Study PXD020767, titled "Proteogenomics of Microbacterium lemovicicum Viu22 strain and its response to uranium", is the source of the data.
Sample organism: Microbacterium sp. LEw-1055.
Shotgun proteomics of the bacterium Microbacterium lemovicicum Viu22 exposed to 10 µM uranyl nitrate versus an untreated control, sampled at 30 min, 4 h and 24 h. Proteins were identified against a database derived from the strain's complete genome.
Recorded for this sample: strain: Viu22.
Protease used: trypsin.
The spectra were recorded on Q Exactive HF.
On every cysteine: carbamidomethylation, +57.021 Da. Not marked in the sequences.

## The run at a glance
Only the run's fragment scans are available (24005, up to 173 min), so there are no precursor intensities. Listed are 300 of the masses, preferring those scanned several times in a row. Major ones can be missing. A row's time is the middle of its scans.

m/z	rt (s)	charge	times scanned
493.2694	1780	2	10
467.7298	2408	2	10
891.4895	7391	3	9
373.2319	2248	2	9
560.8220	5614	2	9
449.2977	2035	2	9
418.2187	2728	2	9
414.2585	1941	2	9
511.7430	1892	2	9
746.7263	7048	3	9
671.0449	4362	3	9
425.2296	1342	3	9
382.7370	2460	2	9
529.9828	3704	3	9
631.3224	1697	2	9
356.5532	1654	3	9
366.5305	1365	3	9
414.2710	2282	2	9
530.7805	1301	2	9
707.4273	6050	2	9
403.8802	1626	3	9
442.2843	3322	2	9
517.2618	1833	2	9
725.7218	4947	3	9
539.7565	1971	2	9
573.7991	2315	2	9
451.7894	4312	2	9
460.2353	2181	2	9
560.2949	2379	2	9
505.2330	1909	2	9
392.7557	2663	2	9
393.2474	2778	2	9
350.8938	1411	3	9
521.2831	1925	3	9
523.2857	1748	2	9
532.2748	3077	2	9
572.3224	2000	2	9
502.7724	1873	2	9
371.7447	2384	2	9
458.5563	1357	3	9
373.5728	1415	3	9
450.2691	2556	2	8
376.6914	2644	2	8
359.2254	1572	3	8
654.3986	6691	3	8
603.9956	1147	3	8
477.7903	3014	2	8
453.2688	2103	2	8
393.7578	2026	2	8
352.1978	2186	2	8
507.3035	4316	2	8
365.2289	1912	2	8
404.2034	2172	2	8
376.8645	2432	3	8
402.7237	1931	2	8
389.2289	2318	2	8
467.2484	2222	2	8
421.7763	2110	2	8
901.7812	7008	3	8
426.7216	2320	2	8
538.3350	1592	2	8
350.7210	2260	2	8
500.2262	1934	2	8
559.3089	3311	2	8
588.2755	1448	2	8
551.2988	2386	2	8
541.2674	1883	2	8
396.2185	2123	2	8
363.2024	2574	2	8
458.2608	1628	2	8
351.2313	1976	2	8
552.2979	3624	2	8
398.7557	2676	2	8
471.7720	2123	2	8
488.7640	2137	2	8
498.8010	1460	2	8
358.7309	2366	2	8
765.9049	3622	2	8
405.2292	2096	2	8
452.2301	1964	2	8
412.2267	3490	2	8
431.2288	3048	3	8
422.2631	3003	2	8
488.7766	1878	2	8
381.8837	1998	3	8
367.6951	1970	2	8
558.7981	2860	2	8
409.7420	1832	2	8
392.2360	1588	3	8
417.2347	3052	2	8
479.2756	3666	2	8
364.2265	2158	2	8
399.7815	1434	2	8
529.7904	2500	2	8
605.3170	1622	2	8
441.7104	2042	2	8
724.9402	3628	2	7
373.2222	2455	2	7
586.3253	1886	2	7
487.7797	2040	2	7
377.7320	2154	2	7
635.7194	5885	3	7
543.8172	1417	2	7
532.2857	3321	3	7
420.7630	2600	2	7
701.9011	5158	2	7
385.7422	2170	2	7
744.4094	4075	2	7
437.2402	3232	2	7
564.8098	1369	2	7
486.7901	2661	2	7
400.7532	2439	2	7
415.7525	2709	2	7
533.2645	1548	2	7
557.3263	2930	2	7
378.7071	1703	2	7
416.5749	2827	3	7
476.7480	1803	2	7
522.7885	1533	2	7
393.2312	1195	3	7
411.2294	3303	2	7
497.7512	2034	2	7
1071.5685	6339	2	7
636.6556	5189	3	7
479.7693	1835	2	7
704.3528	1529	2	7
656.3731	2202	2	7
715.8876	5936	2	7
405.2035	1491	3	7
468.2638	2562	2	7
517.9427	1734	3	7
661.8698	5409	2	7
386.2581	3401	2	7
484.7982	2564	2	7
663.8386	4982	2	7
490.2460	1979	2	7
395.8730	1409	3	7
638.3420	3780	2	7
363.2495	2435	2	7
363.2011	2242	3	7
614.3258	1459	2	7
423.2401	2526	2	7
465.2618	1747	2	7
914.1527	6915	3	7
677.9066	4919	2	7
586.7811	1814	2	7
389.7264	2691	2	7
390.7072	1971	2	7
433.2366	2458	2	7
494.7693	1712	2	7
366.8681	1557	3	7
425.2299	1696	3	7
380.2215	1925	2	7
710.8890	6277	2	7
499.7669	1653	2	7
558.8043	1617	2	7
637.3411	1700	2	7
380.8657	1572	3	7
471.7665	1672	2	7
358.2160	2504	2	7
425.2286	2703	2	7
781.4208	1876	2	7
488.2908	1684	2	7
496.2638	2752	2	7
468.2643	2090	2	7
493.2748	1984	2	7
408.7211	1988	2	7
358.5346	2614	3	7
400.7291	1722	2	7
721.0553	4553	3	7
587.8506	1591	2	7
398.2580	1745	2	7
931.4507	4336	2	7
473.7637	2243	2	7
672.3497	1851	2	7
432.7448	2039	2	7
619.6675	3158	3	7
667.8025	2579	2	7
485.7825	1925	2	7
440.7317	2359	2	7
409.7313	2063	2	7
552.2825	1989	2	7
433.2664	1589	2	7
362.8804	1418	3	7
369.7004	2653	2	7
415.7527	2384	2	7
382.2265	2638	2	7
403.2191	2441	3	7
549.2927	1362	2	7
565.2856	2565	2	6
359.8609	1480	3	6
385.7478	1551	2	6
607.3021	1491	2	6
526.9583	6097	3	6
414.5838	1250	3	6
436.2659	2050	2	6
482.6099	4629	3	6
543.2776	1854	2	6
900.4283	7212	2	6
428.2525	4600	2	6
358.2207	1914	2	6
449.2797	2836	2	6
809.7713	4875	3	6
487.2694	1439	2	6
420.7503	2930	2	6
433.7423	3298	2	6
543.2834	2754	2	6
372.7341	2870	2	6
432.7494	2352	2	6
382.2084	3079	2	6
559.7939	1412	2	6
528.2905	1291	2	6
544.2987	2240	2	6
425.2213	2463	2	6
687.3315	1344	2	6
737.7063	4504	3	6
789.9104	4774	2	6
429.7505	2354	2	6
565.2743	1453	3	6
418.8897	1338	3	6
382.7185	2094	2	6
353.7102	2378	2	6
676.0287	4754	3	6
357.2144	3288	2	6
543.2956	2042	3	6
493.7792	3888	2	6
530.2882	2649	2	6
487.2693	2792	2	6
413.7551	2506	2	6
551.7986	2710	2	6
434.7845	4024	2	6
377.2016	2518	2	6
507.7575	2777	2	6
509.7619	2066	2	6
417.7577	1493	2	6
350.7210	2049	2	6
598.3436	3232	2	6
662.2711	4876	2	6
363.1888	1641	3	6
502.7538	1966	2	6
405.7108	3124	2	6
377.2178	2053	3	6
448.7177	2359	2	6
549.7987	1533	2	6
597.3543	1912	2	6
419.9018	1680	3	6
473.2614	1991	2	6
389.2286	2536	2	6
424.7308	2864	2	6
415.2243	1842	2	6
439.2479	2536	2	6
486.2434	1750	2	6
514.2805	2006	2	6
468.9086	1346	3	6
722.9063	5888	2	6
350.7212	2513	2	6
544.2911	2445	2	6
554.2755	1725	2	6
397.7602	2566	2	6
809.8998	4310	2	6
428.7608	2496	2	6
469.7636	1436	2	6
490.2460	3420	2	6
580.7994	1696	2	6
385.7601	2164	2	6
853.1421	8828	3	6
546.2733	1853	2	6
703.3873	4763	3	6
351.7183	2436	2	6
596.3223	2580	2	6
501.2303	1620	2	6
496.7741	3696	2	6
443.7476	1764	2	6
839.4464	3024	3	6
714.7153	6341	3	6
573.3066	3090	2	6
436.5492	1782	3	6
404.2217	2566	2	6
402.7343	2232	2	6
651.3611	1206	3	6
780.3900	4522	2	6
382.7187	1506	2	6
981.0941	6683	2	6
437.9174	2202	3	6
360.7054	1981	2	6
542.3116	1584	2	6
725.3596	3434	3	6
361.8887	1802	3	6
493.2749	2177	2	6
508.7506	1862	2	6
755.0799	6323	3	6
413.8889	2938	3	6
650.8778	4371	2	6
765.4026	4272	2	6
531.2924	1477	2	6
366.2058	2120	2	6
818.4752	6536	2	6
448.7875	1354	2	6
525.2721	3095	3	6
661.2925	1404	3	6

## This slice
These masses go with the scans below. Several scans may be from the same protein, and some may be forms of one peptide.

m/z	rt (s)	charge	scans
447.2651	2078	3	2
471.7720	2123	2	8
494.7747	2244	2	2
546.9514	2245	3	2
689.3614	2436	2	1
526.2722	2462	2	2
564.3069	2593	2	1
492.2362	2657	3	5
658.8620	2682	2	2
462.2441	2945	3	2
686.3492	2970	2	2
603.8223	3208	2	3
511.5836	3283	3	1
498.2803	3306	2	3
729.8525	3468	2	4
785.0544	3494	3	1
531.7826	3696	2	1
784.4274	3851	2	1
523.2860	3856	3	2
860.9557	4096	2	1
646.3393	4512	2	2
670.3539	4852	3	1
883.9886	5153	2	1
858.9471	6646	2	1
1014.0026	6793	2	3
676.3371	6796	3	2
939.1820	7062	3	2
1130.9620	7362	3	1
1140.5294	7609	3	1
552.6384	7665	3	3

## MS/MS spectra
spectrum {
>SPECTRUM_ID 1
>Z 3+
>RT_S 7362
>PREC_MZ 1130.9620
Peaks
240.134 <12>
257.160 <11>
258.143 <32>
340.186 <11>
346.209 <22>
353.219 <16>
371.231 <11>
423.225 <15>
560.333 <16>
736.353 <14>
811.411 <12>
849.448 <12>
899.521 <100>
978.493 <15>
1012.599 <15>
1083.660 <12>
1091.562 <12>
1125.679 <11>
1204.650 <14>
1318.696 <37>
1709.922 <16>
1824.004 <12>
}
Candidates: {"LIADGEHLELLGGHLIGPDVSELLPELTLAQK": "90%"}
Assigned peaks: 346.209 = y(3), 560.333 = y(5), 899.521 = y(8), 1012.599 = y(9), 1125.679 = y(10), 1709.922 = y(16), 736.353 = b(7), 849.448 = b(8), 978.493 = b(9), 1091.562 = b(10), 1204.650 = b(11), 1318.696 = b(13), 257.160 = y(2)-H2O, 258.143 = y(2)-NH3, 340.186 = int. LPE

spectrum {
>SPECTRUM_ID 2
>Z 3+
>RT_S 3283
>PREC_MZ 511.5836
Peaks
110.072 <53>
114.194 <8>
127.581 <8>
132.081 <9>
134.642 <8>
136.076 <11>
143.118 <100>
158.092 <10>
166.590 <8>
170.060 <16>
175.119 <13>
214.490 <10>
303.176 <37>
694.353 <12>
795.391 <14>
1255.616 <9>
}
Candidates: {"GIDSDHLTYLDAGR": "90%"}
Assigned peaks: 175.119 = y(1), 303.176 = y(3), 694.353 = y(6), 795.391 = y(7), 158.092 = y(1)-NH3, 143.118 = a(2), 110.072 = immonium H, 136.076 = immonium Y

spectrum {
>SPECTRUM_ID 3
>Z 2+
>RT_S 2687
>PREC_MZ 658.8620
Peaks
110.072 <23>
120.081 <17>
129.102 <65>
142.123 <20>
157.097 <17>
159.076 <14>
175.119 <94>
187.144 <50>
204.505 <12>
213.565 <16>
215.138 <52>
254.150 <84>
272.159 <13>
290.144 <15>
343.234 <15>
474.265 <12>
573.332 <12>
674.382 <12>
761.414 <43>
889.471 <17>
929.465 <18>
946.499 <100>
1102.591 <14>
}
Candidates: {"LTGVGQSTVAIDR": "99%"}
Assigned peaks: 175.119 = y(1), 290.144 = y(2), 474.265 = y(4), 573.332 = y(5), 674.382 = y(6), 761.414 = y(7), 889.471 = y(8), 946.499 = y(9), 1102.591 = y(11), 215.138 = b(2), 272.159 = b(3), 929.465 = y(9)-NH3, 254.150 = b(3)-H2O, 187.144 = a(2), 129.102 = int. GV-CO, 157.097 = int. GV, 159.076 = int. TG

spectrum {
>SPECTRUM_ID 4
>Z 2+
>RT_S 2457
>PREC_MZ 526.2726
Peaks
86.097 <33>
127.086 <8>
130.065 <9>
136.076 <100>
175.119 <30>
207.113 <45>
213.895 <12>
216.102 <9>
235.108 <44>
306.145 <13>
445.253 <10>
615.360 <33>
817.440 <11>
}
Candidates: {"YAAMGLAQAR": "99%"}
Assigned peaks: 175.119 = y(1), 445.253 = y(4), 615.360 = y(6), 817.440 = y(8), 235.108 = b(2), 306.145 = b(3), 207.113 = a(2), 86.097 = immonium L/I, 136.076 = immonium Y

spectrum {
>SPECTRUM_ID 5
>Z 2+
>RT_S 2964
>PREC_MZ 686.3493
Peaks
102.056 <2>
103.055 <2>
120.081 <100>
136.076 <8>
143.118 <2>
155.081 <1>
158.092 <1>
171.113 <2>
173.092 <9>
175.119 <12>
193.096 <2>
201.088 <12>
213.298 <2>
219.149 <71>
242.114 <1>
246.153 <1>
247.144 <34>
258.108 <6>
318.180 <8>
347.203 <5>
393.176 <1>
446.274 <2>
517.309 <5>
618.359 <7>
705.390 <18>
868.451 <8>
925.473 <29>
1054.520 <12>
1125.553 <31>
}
Candidates: {"FVAEGYSTAVTAR": "99%"}
Assigned peaks: 175.119 = y(1), 246.153 = y(2), 347.203 = y(3), 446.274 = y(4), 517.309 = y(5), 618.359 = y(6), 705.390 = y(7), 868.451 = y(8), 925.473 = y(9), 1054.520 = y(10), 1125.553 = y(11), 247.144 = b(2), 318.180 = b(3), 158.092 = y(1)-NH3, 219.149 = a(2), 143.118 = int. VA-CO, 155.081 = int. TA-H2O, 171.113 = int. VA, 173.092 = int. TA, 201.088 = int. AE, 258.108 = int. AEG, 102.056 = immonium E, 120.081 = immonium F, 136.076 = immonium Y

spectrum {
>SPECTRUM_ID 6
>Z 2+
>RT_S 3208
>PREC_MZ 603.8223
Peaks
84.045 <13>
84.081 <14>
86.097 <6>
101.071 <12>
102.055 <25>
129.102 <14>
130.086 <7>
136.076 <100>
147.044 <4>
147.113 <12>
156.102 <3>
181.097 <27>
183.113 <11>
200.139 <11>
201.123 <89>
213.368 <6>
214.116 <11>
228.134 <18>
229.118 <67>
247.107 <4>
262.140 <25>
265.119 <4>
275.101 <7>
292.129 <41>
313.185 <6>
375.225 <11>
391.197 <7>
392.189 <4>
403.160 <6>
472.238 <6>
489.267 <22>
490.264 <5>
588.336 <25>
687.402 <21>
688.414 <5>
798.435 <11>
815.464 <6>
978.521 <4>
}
Candidates: {"VEYQVVNLDK": "99%"}
Assigned peaks: 147.113 = y(1), 262.140 = y(2), 375.225 = y(3), 489.267 = y(4), 588.336 = y(5), 687.402 = y(6), 815.464 = y(7), 978.521 = y(8), 229.118 = b(2), 129.102 = y(1)-H2O, 130.086 = y(1)-NH3, 472.238 = y(4)-NH3, 798.435 = y(7)-NH3, 201.123 = a(2), 200.139 = int. QV-CO, 228.134 = int. QV, 292.129 = int. YQ, 313.185 = int. VVN, 391.197 = int. YQV, 490.264 = int. YQVV, 84.045 = immonium E-H2O, 84.081 = immonium K-NH3, 86.097 = immonium L/I, 101.071 = immonium Q, 102.055 = immonium E, 136.076 = immonium Y

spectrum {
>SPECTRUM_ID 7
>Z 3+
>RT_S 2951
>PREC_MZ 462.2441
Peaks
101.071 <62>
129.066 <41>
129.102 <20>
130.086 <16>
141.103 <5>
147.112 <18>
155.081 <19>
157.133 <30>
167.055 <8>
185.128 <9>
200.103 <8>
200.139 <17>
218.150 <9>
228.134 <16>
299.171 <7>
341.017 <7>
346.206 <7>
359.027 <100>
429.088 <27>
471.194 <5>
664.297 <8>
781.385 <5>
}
Candidates: no reliable match

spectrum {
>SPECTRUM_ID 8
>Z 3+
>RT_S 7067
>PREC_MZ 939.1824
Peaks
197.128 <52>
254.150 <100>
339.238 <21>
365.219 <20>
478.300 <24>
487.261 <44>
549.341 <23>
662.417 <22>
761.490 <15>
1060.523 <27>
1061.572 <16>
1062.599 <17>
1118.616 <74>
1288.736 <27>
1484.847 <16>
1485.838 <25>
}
Candidates: {"VKDVMTSEGLVTAPVGIGANDVIALFAK": "90%"}
Assigned peaks: 365.219 = y(3), 478.300 = y(4), 549.341 = y(5), 662.417 = y(6), 761.490 = y(7), 1118.616 = y(11), 1288.736 = y(13), 1484.847 = y(15), 1060.523 = b(10), 1062.599 = y(22)-H2O^2, 197.128 = int. PV, 254.150 = int. PVG, 1485.838 = y(15) 13C

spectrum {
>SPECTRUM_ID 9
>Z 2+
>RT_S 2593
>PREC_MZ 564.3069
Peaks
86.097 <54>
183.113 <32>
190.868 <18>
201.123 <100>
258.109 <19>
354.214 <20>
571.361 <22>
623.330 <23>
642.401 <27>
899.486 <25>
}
Candidates: {"EVADAASIPVR": "90%"}
Assigned peaks: 571.361 = y(5), 642.401 = y(6), 899.486 = y(9), 354.214 = y(3)-NH3, 201.123 = a(2), 258.109 = int. ADA, 86.097 = immonium L/I

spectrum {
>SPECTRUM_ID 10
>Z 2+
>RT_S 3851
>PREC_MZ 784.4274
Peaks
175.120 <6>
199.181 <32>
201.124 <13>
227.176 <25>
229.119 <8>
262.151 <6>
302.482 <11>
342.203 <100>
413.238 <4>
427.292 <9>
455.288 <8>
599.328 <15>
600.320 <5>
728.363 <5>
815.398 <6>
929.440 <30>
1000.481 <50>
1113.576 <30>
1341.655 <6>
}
Candidates: {"LLDILANSEHTVSR": "99%"}
Assigned peaks: 175.120 = y(1), 262.151 = y(2), 599.328 = y(5), 728.363 = y(6), 815.398 = y(7), 929.440 = y(8), 1000.481 = y(9), 1113.576 = y(10), 1341.655 = y(12), 227.176 = b(2), 342.203 = b(3), 455.288 = b(4), 199.181 = a(2), 427.292 = a(4), 201.124 = int. TV, 229.119 = int. LD, 413.238 = int. DILA

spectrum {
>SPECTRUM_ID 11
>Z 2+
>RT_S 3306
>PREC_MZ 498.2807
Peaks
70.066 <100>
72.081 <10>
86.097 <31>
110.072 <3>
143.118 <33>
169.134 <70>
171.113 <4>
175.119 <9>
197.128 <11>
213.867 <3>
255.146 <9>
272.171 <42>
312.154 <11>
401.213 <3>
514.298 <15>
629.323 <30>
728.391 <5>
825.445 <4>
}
Candidates: {"GIPVDIEPR": "99%"}
Assigned peaks: 175.119 = y(1), 272.171 = y(2), 401.213 = y(3), 514.298 = y(4), 629.323 = y(5), 728.391 = y(6), 825.445 = y(7), 171.113 = b(2), 255.146 = y(2)-NH3, 143.118 = a(2), 169.134 = int. PV-CO, 197.128 = int. PV, 312.154 = int. PVD, 70.066 = immonium P, 72.081 = immonium V, 86.097 = immonium L/I

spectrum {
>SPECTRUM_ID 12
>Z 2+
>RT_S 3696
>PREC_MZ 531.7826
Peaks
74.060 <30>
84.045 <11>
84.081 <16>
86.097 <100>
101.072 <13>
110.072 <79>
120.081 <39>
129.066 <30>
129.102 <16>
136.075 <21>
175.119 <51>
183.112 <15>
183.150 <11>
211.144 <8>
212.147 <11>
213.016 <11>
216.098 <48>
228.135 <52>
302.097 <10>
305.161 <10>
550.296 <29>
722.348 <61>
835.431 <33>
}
Candidates: {"GAVLGDEVFR": "99%"}
Assigned peaks: 175.119 = y(1), 550.296 = y(4), 722.348 = y(6), 835.431 = y(7), 129.066 = b(2), 228.135 = b(3), 305.161 = y(2)-NH3, 101.072 = a(2), 302.097 = int. GDE, 84.045 = immonium E-H2O, 86.097 = immonium L/I, 120.081 = immonium F

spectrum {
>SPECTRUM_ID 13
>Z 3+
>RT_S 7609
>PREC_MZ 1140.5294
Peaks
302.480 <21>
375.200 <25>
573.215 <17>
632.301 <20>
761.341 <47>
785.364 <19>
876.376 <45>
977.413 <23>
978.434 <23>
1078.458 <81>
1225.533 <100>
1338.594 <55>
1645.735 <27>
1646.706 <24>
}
Candidates: {"VADEDAAITLANDTGFGLGSYIFTTDEEQAER": "90%"}
Assigned peaks: 375.200 = y(3), 632.301 = y(5), 761.341 = y(6), 876.376 = y(7), 977.413 = y(8), 1078.458 = y(9), 1225.533 = y(10), 1338.594 = y(11), 1645.735 = y(14), 785.364 = b(8)

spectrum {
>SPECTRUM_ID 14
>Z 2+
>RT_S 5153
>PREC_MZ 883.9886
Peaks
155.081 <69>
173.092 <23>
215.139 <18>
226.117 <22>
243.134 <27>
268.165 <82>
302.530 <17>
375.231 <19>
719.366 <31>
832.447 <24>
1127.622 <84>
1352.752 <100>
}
Candidates: {"ATLEPGAPVVIAASDLSR": "90%"}
Assigned peaks: 375.231 = y(3), 719.366 = y(7), 832.447 = y(8), 1127.622 = y(11), 1352.752 = y(14), 173.092 = b(2), 155.081 = b(2)-H2O, 268.165 = b(3)-H2O, 215.139 = int. TL, 226.117 = int. PGA, 243.134 = int. LE

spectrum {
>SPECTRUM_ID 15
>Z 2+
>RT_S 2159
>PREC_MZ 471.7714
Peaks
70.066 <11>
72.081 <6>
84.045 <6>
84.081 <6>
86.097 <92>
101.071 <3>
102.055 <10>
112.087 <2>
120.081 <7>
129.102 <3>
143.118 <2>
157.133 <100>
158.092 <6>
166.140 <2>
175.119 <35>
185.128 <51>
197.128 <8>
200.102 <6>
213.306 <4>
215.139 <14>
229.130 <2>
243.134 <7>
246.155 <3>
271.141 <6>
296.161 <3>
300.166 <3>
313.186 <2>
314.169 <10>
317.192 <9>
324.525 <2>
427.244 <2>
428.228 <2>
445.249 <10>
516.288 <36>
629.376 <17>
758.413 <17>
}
Candidates: {"ALEIAQAAR": "99%"}
Assigned peaks: 175.119 = y(1), 246.155 = y(2), 317.192 = y(3), 445.249 = y(4), 516.288 = y(5), 629.376 = y(6), 758.413 = y(7), 185.128 = b(2), 314.169 = b(3), 158.092 = y(1)-NH3, 229.130 = y(2)-NH3, 300.166 = y(3)-NH3, 428.228 = y(4)-NH3, 427.244 = y(8)-H2O^2, 296.161 = b(3)-H2O, 157.133 = a(2), 200.102 = int. AQ, 215.139 = int. LE-CO, 243.134 = int. LE, 271.141 = int. AQA, 313.186 = int. IAQ, 84.045 = immonium E-H2O, 86.097 = immonium L/I, 101.071 = immonium Q, 102.055 = immonium E, 112.087 = immonium R-NH3

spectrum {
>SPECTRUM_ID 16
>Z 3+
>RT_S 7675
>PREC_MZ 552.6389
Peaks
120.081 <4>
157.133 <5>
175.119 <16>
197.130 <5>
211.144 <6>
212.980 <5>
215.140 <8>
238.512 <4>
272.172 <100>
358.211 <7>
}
Candidates: {"NSVLLIDADMRRPR": "60%"}
Assigned peaks: 175.119 = y(1), 272.172 = y(2), 358.211 = y(5)^2

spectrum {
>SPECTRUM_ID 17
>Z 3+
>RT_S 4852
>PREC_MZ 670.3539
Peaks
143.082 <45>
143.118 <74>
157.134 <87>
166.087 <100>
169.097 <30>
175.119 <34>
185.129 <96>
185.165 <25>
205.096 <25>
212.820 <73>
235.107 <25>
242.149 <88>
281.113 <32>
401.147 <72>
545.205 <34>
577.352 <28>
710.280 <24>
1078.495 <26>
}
Candidates: {"LAGIYGISREEQDAFALR": "90%"}
Assigned peaks: 175.119 = y(1), 577.352 = y(5), 185.129 = b(2), 242.149 = b(3), 157.134 = a(2)

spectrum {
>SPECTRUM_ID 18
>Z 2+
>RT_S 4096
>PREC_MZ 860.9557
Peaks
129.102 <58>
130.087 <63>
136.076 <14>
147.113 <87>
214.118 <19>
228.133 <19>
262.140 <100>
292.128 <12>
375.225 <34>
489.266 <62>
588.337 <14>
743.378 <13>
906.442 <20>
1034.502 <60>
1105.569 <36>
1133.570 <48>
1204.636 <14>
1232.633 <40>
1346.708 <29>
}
Relative to scan 6, this peptide measures about 514.27 Da heavier. Shared peaks include scan 6's y(1), y(2), y(3), y(4) and y(5). Moved by the same mass: that scan's b(2) to 743.378 (b(6) here).
Candidates: {"NPFRVEYQVVNLDK": "99%"}
Assigned peaks: 147.113 = y(1), 262.140 = y(2), 375.225 = y(3), 489.266 = y(4), 588.337 = y(5), 743.378 = b(6), 906.442 = b(7), 1034.502 = b(8), 1133.570 = b(9), 1232.633 = b(10), 1346.708 = b(11), 129.102 = y(1)-H2O, 130.087 = y(1)-NH3, 214.118 = int. VN, 228.133 = int. QV, 292.128 = int. YQ, 136.076 = immonium Y

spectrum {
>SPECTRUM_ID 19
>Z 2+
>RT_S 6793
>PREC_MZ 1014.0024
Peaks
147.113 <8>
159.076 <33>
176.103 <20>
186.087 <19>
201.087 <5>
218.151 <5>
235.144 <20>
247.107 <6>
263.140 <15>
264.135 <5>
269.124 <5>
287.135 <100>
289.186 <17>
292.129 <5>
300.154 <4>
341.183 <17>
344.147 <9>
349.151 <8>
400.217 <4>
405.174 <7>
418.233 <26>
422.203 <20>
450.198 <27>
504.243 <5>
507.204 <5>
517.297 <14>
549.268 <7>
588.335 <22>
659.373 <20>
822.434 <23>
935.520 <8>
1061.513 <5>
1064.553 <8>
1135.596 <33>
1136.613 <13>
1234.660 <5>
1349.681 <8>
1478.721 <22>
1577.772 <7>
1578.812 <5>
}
Candidates: {"TGQYVEDVAELYAAVEAAK": "99%"}
Assigned peaks: 147.113 = y(1), 218.151 = y(2), 289.186 = y(3), 418.233 = y(4), 517.297 = y(5), 588.335 = y(6), 659.373 = y(7), 822.434 = y(8), 935.520 = y(9), 1064.553 = y(10), 1135.596 = y(11), 1234.660 = y(12), 1349.681 = y(13), 1478.721 = y(14), 159.076 = b(2), 287.135 = b(3), 450.198 = b(4), 549.268 = b(5), 400.217 = y(4)-H2O, 269.124 = b(3)-H2O, 422.203 = a(4), 186.087 = int. GQ, 201.087 = int. AE, 235.144 = int. YV-CO, 263.140 = int. YV, 264.135 = int. QY-CO, 292.129 = int. QY, 300.154 = int. VAE, 344.147 = int. VED, 349.151 = int. GQY, 507.204 = int. YVED

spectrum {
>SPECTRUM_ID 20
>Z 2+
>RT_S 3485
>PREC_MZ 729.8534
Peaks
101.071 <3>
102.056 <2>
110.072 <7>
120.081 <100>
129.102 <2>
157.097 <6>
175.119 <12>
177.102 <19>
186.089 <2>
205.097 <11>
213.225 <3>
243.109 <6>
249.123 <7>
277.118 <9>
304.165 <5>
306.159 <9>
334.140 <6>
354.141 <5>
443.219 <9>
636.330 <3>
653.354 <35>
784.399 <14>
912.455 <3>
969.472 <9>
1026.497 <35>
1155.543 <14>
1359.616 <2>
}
Candidates: {"VGFEGGQMPLHMR": "99%"}
Assigned peaks: 175.119 = y(1), 306.159 = y(2), 443.219 = y(3), 653.354 = y(5), 784.399 = y(6), 912.455 = y(7), 969.472 = y(8), 1026.497 = y(9), 1155.543 = y(10), 157.097 = b(2), 304.165 = b(3), 636.330 = y(5)-NH3, 129.102 = a(2), 177.102 = int. GF-CO, 186.089 = int. GQ, 205.097 = int. GF, 243.109 = int. GGQ, 249.123 = int. FE-CO, 277.118 = int. FE, 334.140 = int. GFE, 101.071 = immonium Q, 102.056 = immonium E, 110.072 = immonium H, 120.081 = immonium F

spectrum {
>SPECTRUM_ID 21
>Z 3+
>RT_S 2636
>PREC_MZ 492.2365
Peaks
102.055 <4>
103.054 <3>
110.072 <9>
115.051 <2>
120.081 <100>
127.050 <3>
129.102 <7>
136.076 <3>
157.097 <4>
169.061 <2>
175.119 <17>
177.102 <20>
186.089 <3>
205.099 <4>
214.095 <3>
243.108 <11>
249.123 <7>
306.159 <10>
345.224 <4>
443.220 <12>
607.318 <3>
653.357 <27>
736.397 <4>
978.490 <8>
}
Against scan 20, this peptide measures about 16.00 Da heavier. The peaks in common include that scan's b(2), y(1), y(2), y(3) and y(5).
Candidates: {"VGFEGGQM(ox)PLHMR": "90%"}
Assigned peaks: 175.119 = y(1), 306.159 = y(2), 443.220 = y(3), 653.357 = y(5), 157.097 = b(2), 736.397 = y(6)-CH4SO, 978.490 = y(9)-CH4SO, 129.102 = a(2), 115.051 = int. GG, 177.102 = int. GF-CO, 186.089 = int. GQ, 205.099 = int. GF, 243.108 = int. GGQ, 102.055 = immonium E, 110.072 = immonium H, 120.081 = immonium F

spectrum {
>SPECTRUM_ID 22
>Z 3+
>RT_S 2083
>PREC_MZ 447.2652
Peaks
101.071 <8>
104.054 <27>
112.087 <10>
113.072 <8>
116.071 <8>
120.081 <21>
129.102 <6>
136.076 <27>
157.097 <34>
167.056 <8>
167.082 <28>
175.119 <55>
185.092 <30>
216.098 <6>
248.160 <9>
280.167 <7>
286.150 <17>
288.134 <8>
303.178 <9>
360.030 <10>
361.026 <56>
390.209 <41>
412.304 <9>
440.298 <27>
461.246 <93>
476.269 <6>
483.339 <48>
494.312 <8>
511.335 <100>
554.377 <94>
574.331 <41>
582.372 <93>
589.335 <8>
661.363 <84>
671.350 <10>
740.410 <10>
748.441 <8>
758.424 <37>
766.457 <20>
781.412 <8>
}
Candidates: {"RLVAAAPSLASQR": "75%", "RLVAAAPSIASQR": "20%"}
These differ only by I and L, which have the same mass.
Assigned peaks, taking the likeliest candidate: 175.119 = y(1), 303.178 = y(2), 390.209 = y(3), 461.246 = y(4), 574.331 = y(5), 661.363 = y(6), 440.298 = b(4), 511.335 = b(5), 582.372 = b(6), 766.457 = b(8), 286.150 = y(2)-NH3, 740.410 = y(7)-H2O, 494.312 = b(5)-NH3, 748.441 = b(8)-H2O, 412.304 = a(4), 483.339 = a(5), 554.377 = a(6), 157.097 = int. PS-CO, 167.082 = int. PS-H2O, 185.092 = int. PS, 216.098 = int. SQ, 101.071 = immonium Q, 112.087 = immonium R-NH3

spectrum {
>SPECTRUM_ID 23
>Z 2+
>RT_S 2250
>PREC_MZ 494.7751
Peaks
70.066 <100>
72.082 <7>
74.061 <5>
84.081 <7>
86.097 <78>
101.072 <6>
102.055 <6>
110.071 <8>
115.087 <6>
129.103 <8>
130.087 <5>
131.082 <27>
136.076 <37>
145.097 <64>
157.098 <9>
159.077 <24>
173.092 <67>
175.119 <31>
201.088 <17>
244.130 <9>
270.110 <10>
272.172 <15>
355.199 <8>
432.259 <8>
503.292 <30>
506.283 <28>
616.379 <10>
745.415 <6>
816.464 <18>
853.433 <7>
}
Candidates: {"TAAEIAGSLR": "99%"}
Assigned peaks: 175.119 = y(1), 432.259 = y(4), 503.292 = y(5), 616.379 = y(6), 745.415 = y(7), 816.464 = y(8), 173.092 = b(2), 244.130 = b(3), 74.061 = a(1), 145.097 = a(2), 201.088 = int. AE, 86.097 = immonium L/I, 102.055 = immonium E

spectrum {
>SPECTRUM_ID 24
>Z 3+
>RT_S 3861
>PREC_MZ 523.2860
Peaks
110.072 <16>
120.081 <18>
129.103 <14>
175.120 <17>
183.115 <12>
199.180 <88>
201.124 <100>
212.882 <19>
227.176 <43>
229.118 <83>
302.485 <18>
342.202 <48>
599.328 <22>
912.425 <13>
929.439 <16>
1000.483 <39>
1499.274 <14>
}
Same neutral mass as scan 10, at another charge and at about the same time. Shared peaks include that scan's b(2), b(3), y(1), y(5), y(8) and y(9).
Candidates: {"LLDILANSEHTVSR": "90%"}
Assigned peaks: 175.120 = y(1), 599.328 = y(5), 929.439 = y(8), 1000.483 = y(9), 227.176 = b(2), 342.202 = b(3), 912.425 = y(8)-NH3, 199.180 = a(2), 183.115 = int. TV-H2O, 201.124 = int. TV, 229.118 = int. LD, 110.072 = immonium H

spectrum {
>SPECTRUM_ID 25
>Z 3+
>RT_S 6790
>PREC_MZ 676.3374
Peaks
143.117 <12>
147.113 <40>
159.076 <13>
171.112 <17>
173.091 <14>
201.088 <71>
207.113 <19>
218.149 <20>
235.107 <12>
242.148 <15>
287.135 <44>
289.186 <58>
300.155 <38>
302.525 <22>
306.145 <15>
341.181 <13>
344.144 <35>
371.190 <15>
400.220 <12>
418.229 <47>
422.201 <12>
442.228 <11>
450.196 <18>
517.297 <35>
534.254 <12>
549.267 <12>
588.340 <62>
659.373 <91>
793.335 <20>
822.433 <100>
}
The same neutral mass as scan 19, in a different charge state and at about the same time. Recurring here: that scan's y(1), y(2), y(3), y(4), y(5), y(6), y(7) and y(8).
Candidates: {"TGQYVEDVAELYAAVEAAK": "99%"}
Assigned peaks: 147.113 = y(1), 218.149 = y(2), 289.186 = y(3), 418.229 = y(4), 517.297 = y(5), 588.340 = y(6), 659.373 = y(7), 822.433 = y(8), 159.076 = b(2), 287.135 = b(3), 450.196 = b(4), 549.267 = b(5), 793.335 = b(7), 400.220 = y(4)-H2O, 422.201 = a(4), 143.117 = int. VA-CO, 171.112 = int. VA, 173.091 = int. AE-CO, 201.088 = int. AE, 207.113 = int. YA-CO, 235.107 = int. YA, 242.148 = int. AAV, 300.155 = int. VAE, 306.145 = int. YAA, 344.144 = int. VED, 371.190 = int. AAVE

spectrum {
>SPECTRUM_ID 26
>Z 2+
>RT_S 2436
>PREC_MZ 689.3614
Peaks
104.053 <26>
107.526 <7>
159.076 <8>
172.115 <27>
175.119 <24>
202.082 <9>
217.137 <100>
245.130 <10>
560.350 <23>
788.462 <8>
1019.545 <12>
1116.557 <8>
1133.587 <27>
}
Candidates: {"MINSGSLDGLSKR": "90%"}
Assigned peaks: 175.119 = y(1), 560.350 = y(5), 788.462 = y(7), 1019.545 = y(10), 1133.587 = y(11), 245.130 = b(2), 1116.557 = y(11)-NH3, 217.137 = a(2), 202.082 = int. NS, 104.053 = immonium M

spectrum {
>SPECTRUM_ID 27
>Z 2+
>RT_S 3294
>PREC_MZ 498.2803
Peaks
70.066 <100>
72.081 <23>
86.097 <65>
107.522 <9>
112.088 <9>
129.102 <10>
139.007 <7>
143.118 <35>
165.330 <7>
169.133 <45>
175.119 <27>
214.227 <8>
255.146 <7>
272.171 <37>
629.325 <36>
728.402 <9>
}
The same precursor as scan 11 and at about the same time. The peaks in common include scan 11's y(1), y(2), y(5) and y(6).
Candidates: {"GIPVDIEPR": "99%"}
Assigned peaks: 175.119 = y(1), 272.171 = y(2), 629.325 = y(5), 728.402 = y(6), 255.146 = y(2)-NH3, 143.118 = a(2), 70.066 = immonium P, 72.081 = immonium V, 86.097 = immonium L/I, 112.088 = immonium R-NH3

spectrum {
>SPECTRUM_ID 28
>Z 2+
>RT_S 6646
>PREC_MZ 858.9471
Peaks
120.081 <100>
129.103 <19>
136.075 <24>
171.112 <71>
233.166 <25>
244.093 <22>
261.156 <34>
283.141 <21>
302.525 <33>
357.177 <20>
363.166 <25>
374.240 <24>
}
Candidates: {"LGADFYFTVDTIINK": "90%"}
Assigned peaks: 261.156 = y(2), 374.240 = y(3), 171.112 = b(2), 357.177 = b(4), 129.103 = y(1)-H2O, 244.093 = int. GAD, 120.081 = immonium F, 136.075 = immonium Y

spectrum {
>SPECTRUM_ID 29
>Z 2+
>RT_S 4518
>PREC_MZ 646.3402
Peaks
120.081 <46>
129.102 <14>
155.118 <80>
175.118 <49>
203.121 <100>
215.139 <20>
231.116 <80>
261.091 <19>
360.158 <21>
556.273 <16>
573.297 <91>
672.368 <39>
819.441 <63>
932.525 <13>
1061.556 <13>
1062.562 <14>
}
Candidates: {"VMEIFVPTAER": "99%"}
Assigned peaks: 175.118 = y(1), 573.297 = y(5), 672.368 = y(6), 819.441 = y(7), 932.525 = y(8), 1061.556 = y(9), 231.116 = b(2), 360.158 = b(3), 556.273 = y(5)-NH3, 203.121 = a(2), 261.091 = int. ME, 120.081 = immonium F, 1062.562 = y(9) 13C

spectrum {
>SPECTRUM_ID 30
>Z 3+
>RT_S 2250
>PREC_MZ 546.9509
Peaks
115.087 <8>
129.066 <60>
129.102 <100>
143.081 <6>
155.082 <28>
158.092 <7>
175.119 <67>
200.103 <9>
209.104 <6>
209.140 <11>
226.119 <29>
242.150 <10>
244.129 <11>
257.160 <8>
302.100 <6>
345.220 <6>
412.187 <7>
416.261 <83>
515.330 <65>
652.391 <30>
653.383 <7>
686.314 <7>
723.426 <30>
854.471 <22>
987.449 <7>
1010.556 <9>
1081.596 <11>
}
Candidates: {"GAADDKAGVMAHVAAVR": "98%"}
Assigned peaks: 175.119 = y(1), 345.220 = y(3), 416.261 = y(4), 515.330 = y(5), 652.391 = y(6), 723.426 = y(7), 854.471 = y(8), 1010.556 = y(10), 1081.596 = y(11), 129.066 = b(2), 200.103 = b(3), 686.314 = b(8), 987.449 = b(11), 158.092 = y(1)-NH3, 257.160 = y(2)-NH3, 115.087 = int. AA-CO, 143.081 = int. AA, 209.104 = int. AH, 242.150 = int. VAA, 244.129 = int. DK, 302.100 = int. ADD

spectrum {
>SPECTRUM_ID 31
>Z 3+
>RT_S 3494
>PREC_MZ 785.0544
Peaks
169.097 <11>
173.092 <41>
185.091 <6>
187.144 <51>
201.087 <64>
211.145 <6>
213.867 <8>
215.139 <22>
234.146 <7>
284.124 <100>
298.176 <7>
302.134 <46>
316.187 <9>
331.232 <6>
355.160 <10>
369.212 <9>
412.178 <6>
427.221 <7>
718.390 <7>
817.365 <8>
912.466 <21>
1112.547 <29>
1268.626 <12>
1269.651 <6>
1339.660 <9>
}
Candidates: {"AETLTAGSPADAGVAEGHMQQALK": "90%"}
Assigned peaks: 331.232 = y(3), 718.390 = y(6), 912.466 = y(8), 1112.547 = y(10), 1268.626 = y(12), 1339.660 = y(13), 201.087 = b(2), 302.134 = b(3), 284.124 = b(3)-H2O, 173.092 = a(2), 169.097 = int. PA, 185.091 = int. SP, 187.144 = int. TL-CO, 215.139 = int. TL, 298.176 = int. TLT-H2O, 316.187 = int. TLT, 355.160 = int. PADA, 412.178 = int. PADAG

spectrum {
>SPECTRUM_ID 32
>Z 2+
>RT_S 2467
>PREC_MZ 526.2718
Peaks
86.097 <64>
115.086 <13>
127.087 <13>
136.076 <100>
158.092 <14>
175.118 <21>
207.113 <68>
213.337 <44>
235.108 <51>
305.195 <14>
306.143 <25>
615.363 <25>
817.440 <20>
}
The same precursor as scan 4 and at about the same time. Shared peaks include that scan's b(2), b(3), y(1), y(6) and y(8).
Candidates: {"YAAMGLAQAR": "90%"}
Assigned peaks: 175.118 = y(1), 615.363 = y(6), 817.440 = y(8), 235.108 = b(2), 306.143 = b(3), 158.092 = y(1)-NH3, 207.113 = a(2), 86.097 = immonium L/I, 136.076 = immonium Y

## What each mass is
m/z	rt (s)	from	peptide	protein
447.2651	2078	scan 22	RLVAAAPSLASQR (I or L uncertain)	ABC transporter ATP-binding protein (A0A4Y3QMI3)
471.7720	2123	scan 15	ALEIAQAAR	-
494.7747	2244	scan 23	TAAEIAGSLR	-
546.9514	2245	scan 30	GAADDKAGVMAHVAAVR	-
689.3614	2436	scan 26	MINSGSLDGLSKR	-
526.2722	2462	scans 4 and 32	YAAMGLAQAR	-
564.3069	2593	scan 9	EVADAASIPVR	-
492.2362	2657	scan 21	VGFEGGQM(ox)PLHMR	rplO
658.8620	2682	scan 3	LTGVGQSTVAIDR	-
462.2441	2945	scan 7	no label	-
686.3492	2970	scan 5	FVAEGYSTAVTAR	-
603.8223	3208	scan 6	VEYQVVNLDK	rplO
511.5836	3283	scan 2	GIDSDHLTYLDAGR	-
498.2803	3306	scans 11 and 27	GIPVDIEPR	-
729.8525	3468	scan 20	VGFEGGQMPLHMR	rplO
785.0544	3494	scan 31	AETLTAGSPADAGVAEGHMQQALK	-
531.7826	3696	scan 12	GAVLGDEVFR	-
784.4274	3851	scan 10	LLDILANSEHTVSR	-
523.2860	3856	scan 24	LLDILANSEHTVSR	-
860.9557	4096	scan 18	NPFRVEYQVVNLDK	rplO
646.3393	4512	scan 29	VMEIFVPTAER	-
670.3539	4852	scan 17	LAGIYGISREEQDAFALR	-
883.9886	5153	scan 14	ATLEPGAPVVIAASDLSR	-
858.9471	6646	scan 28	LGADFYFTVDTIINK	-
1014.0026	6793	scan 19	TGQYVEDVAELYAAVEAAK	-
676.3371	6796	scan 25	TGQYVEDVAELYAAVEAAK	-
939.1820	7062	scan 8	VKDVMTSEGLVTAPVGIGANDVIALFAK	-
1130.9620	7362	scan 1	LIADGEHLELLGGHLIGPDVSELLPELTLAQK	-
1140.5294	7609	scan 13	VADEDAAITLANDTGFGLGSYIFTTDEEQAER	-
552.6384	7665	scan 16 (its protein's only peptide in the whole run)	NSVLLIDADMRRPR (uncertain)	non-specific protein-tyrosine kinase (A0AAD3ZXN1), if the peptide is right (rests on one peptide)

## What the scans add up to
- Scans 6, 18, 20 and 21: 3 peptides of Large ribosomal subunit protein uL15 (rplO, A0A4Y3QFX1, Microbacterium testaceum). These scans cover residues 80-92 and 101-114 of its 177 residues.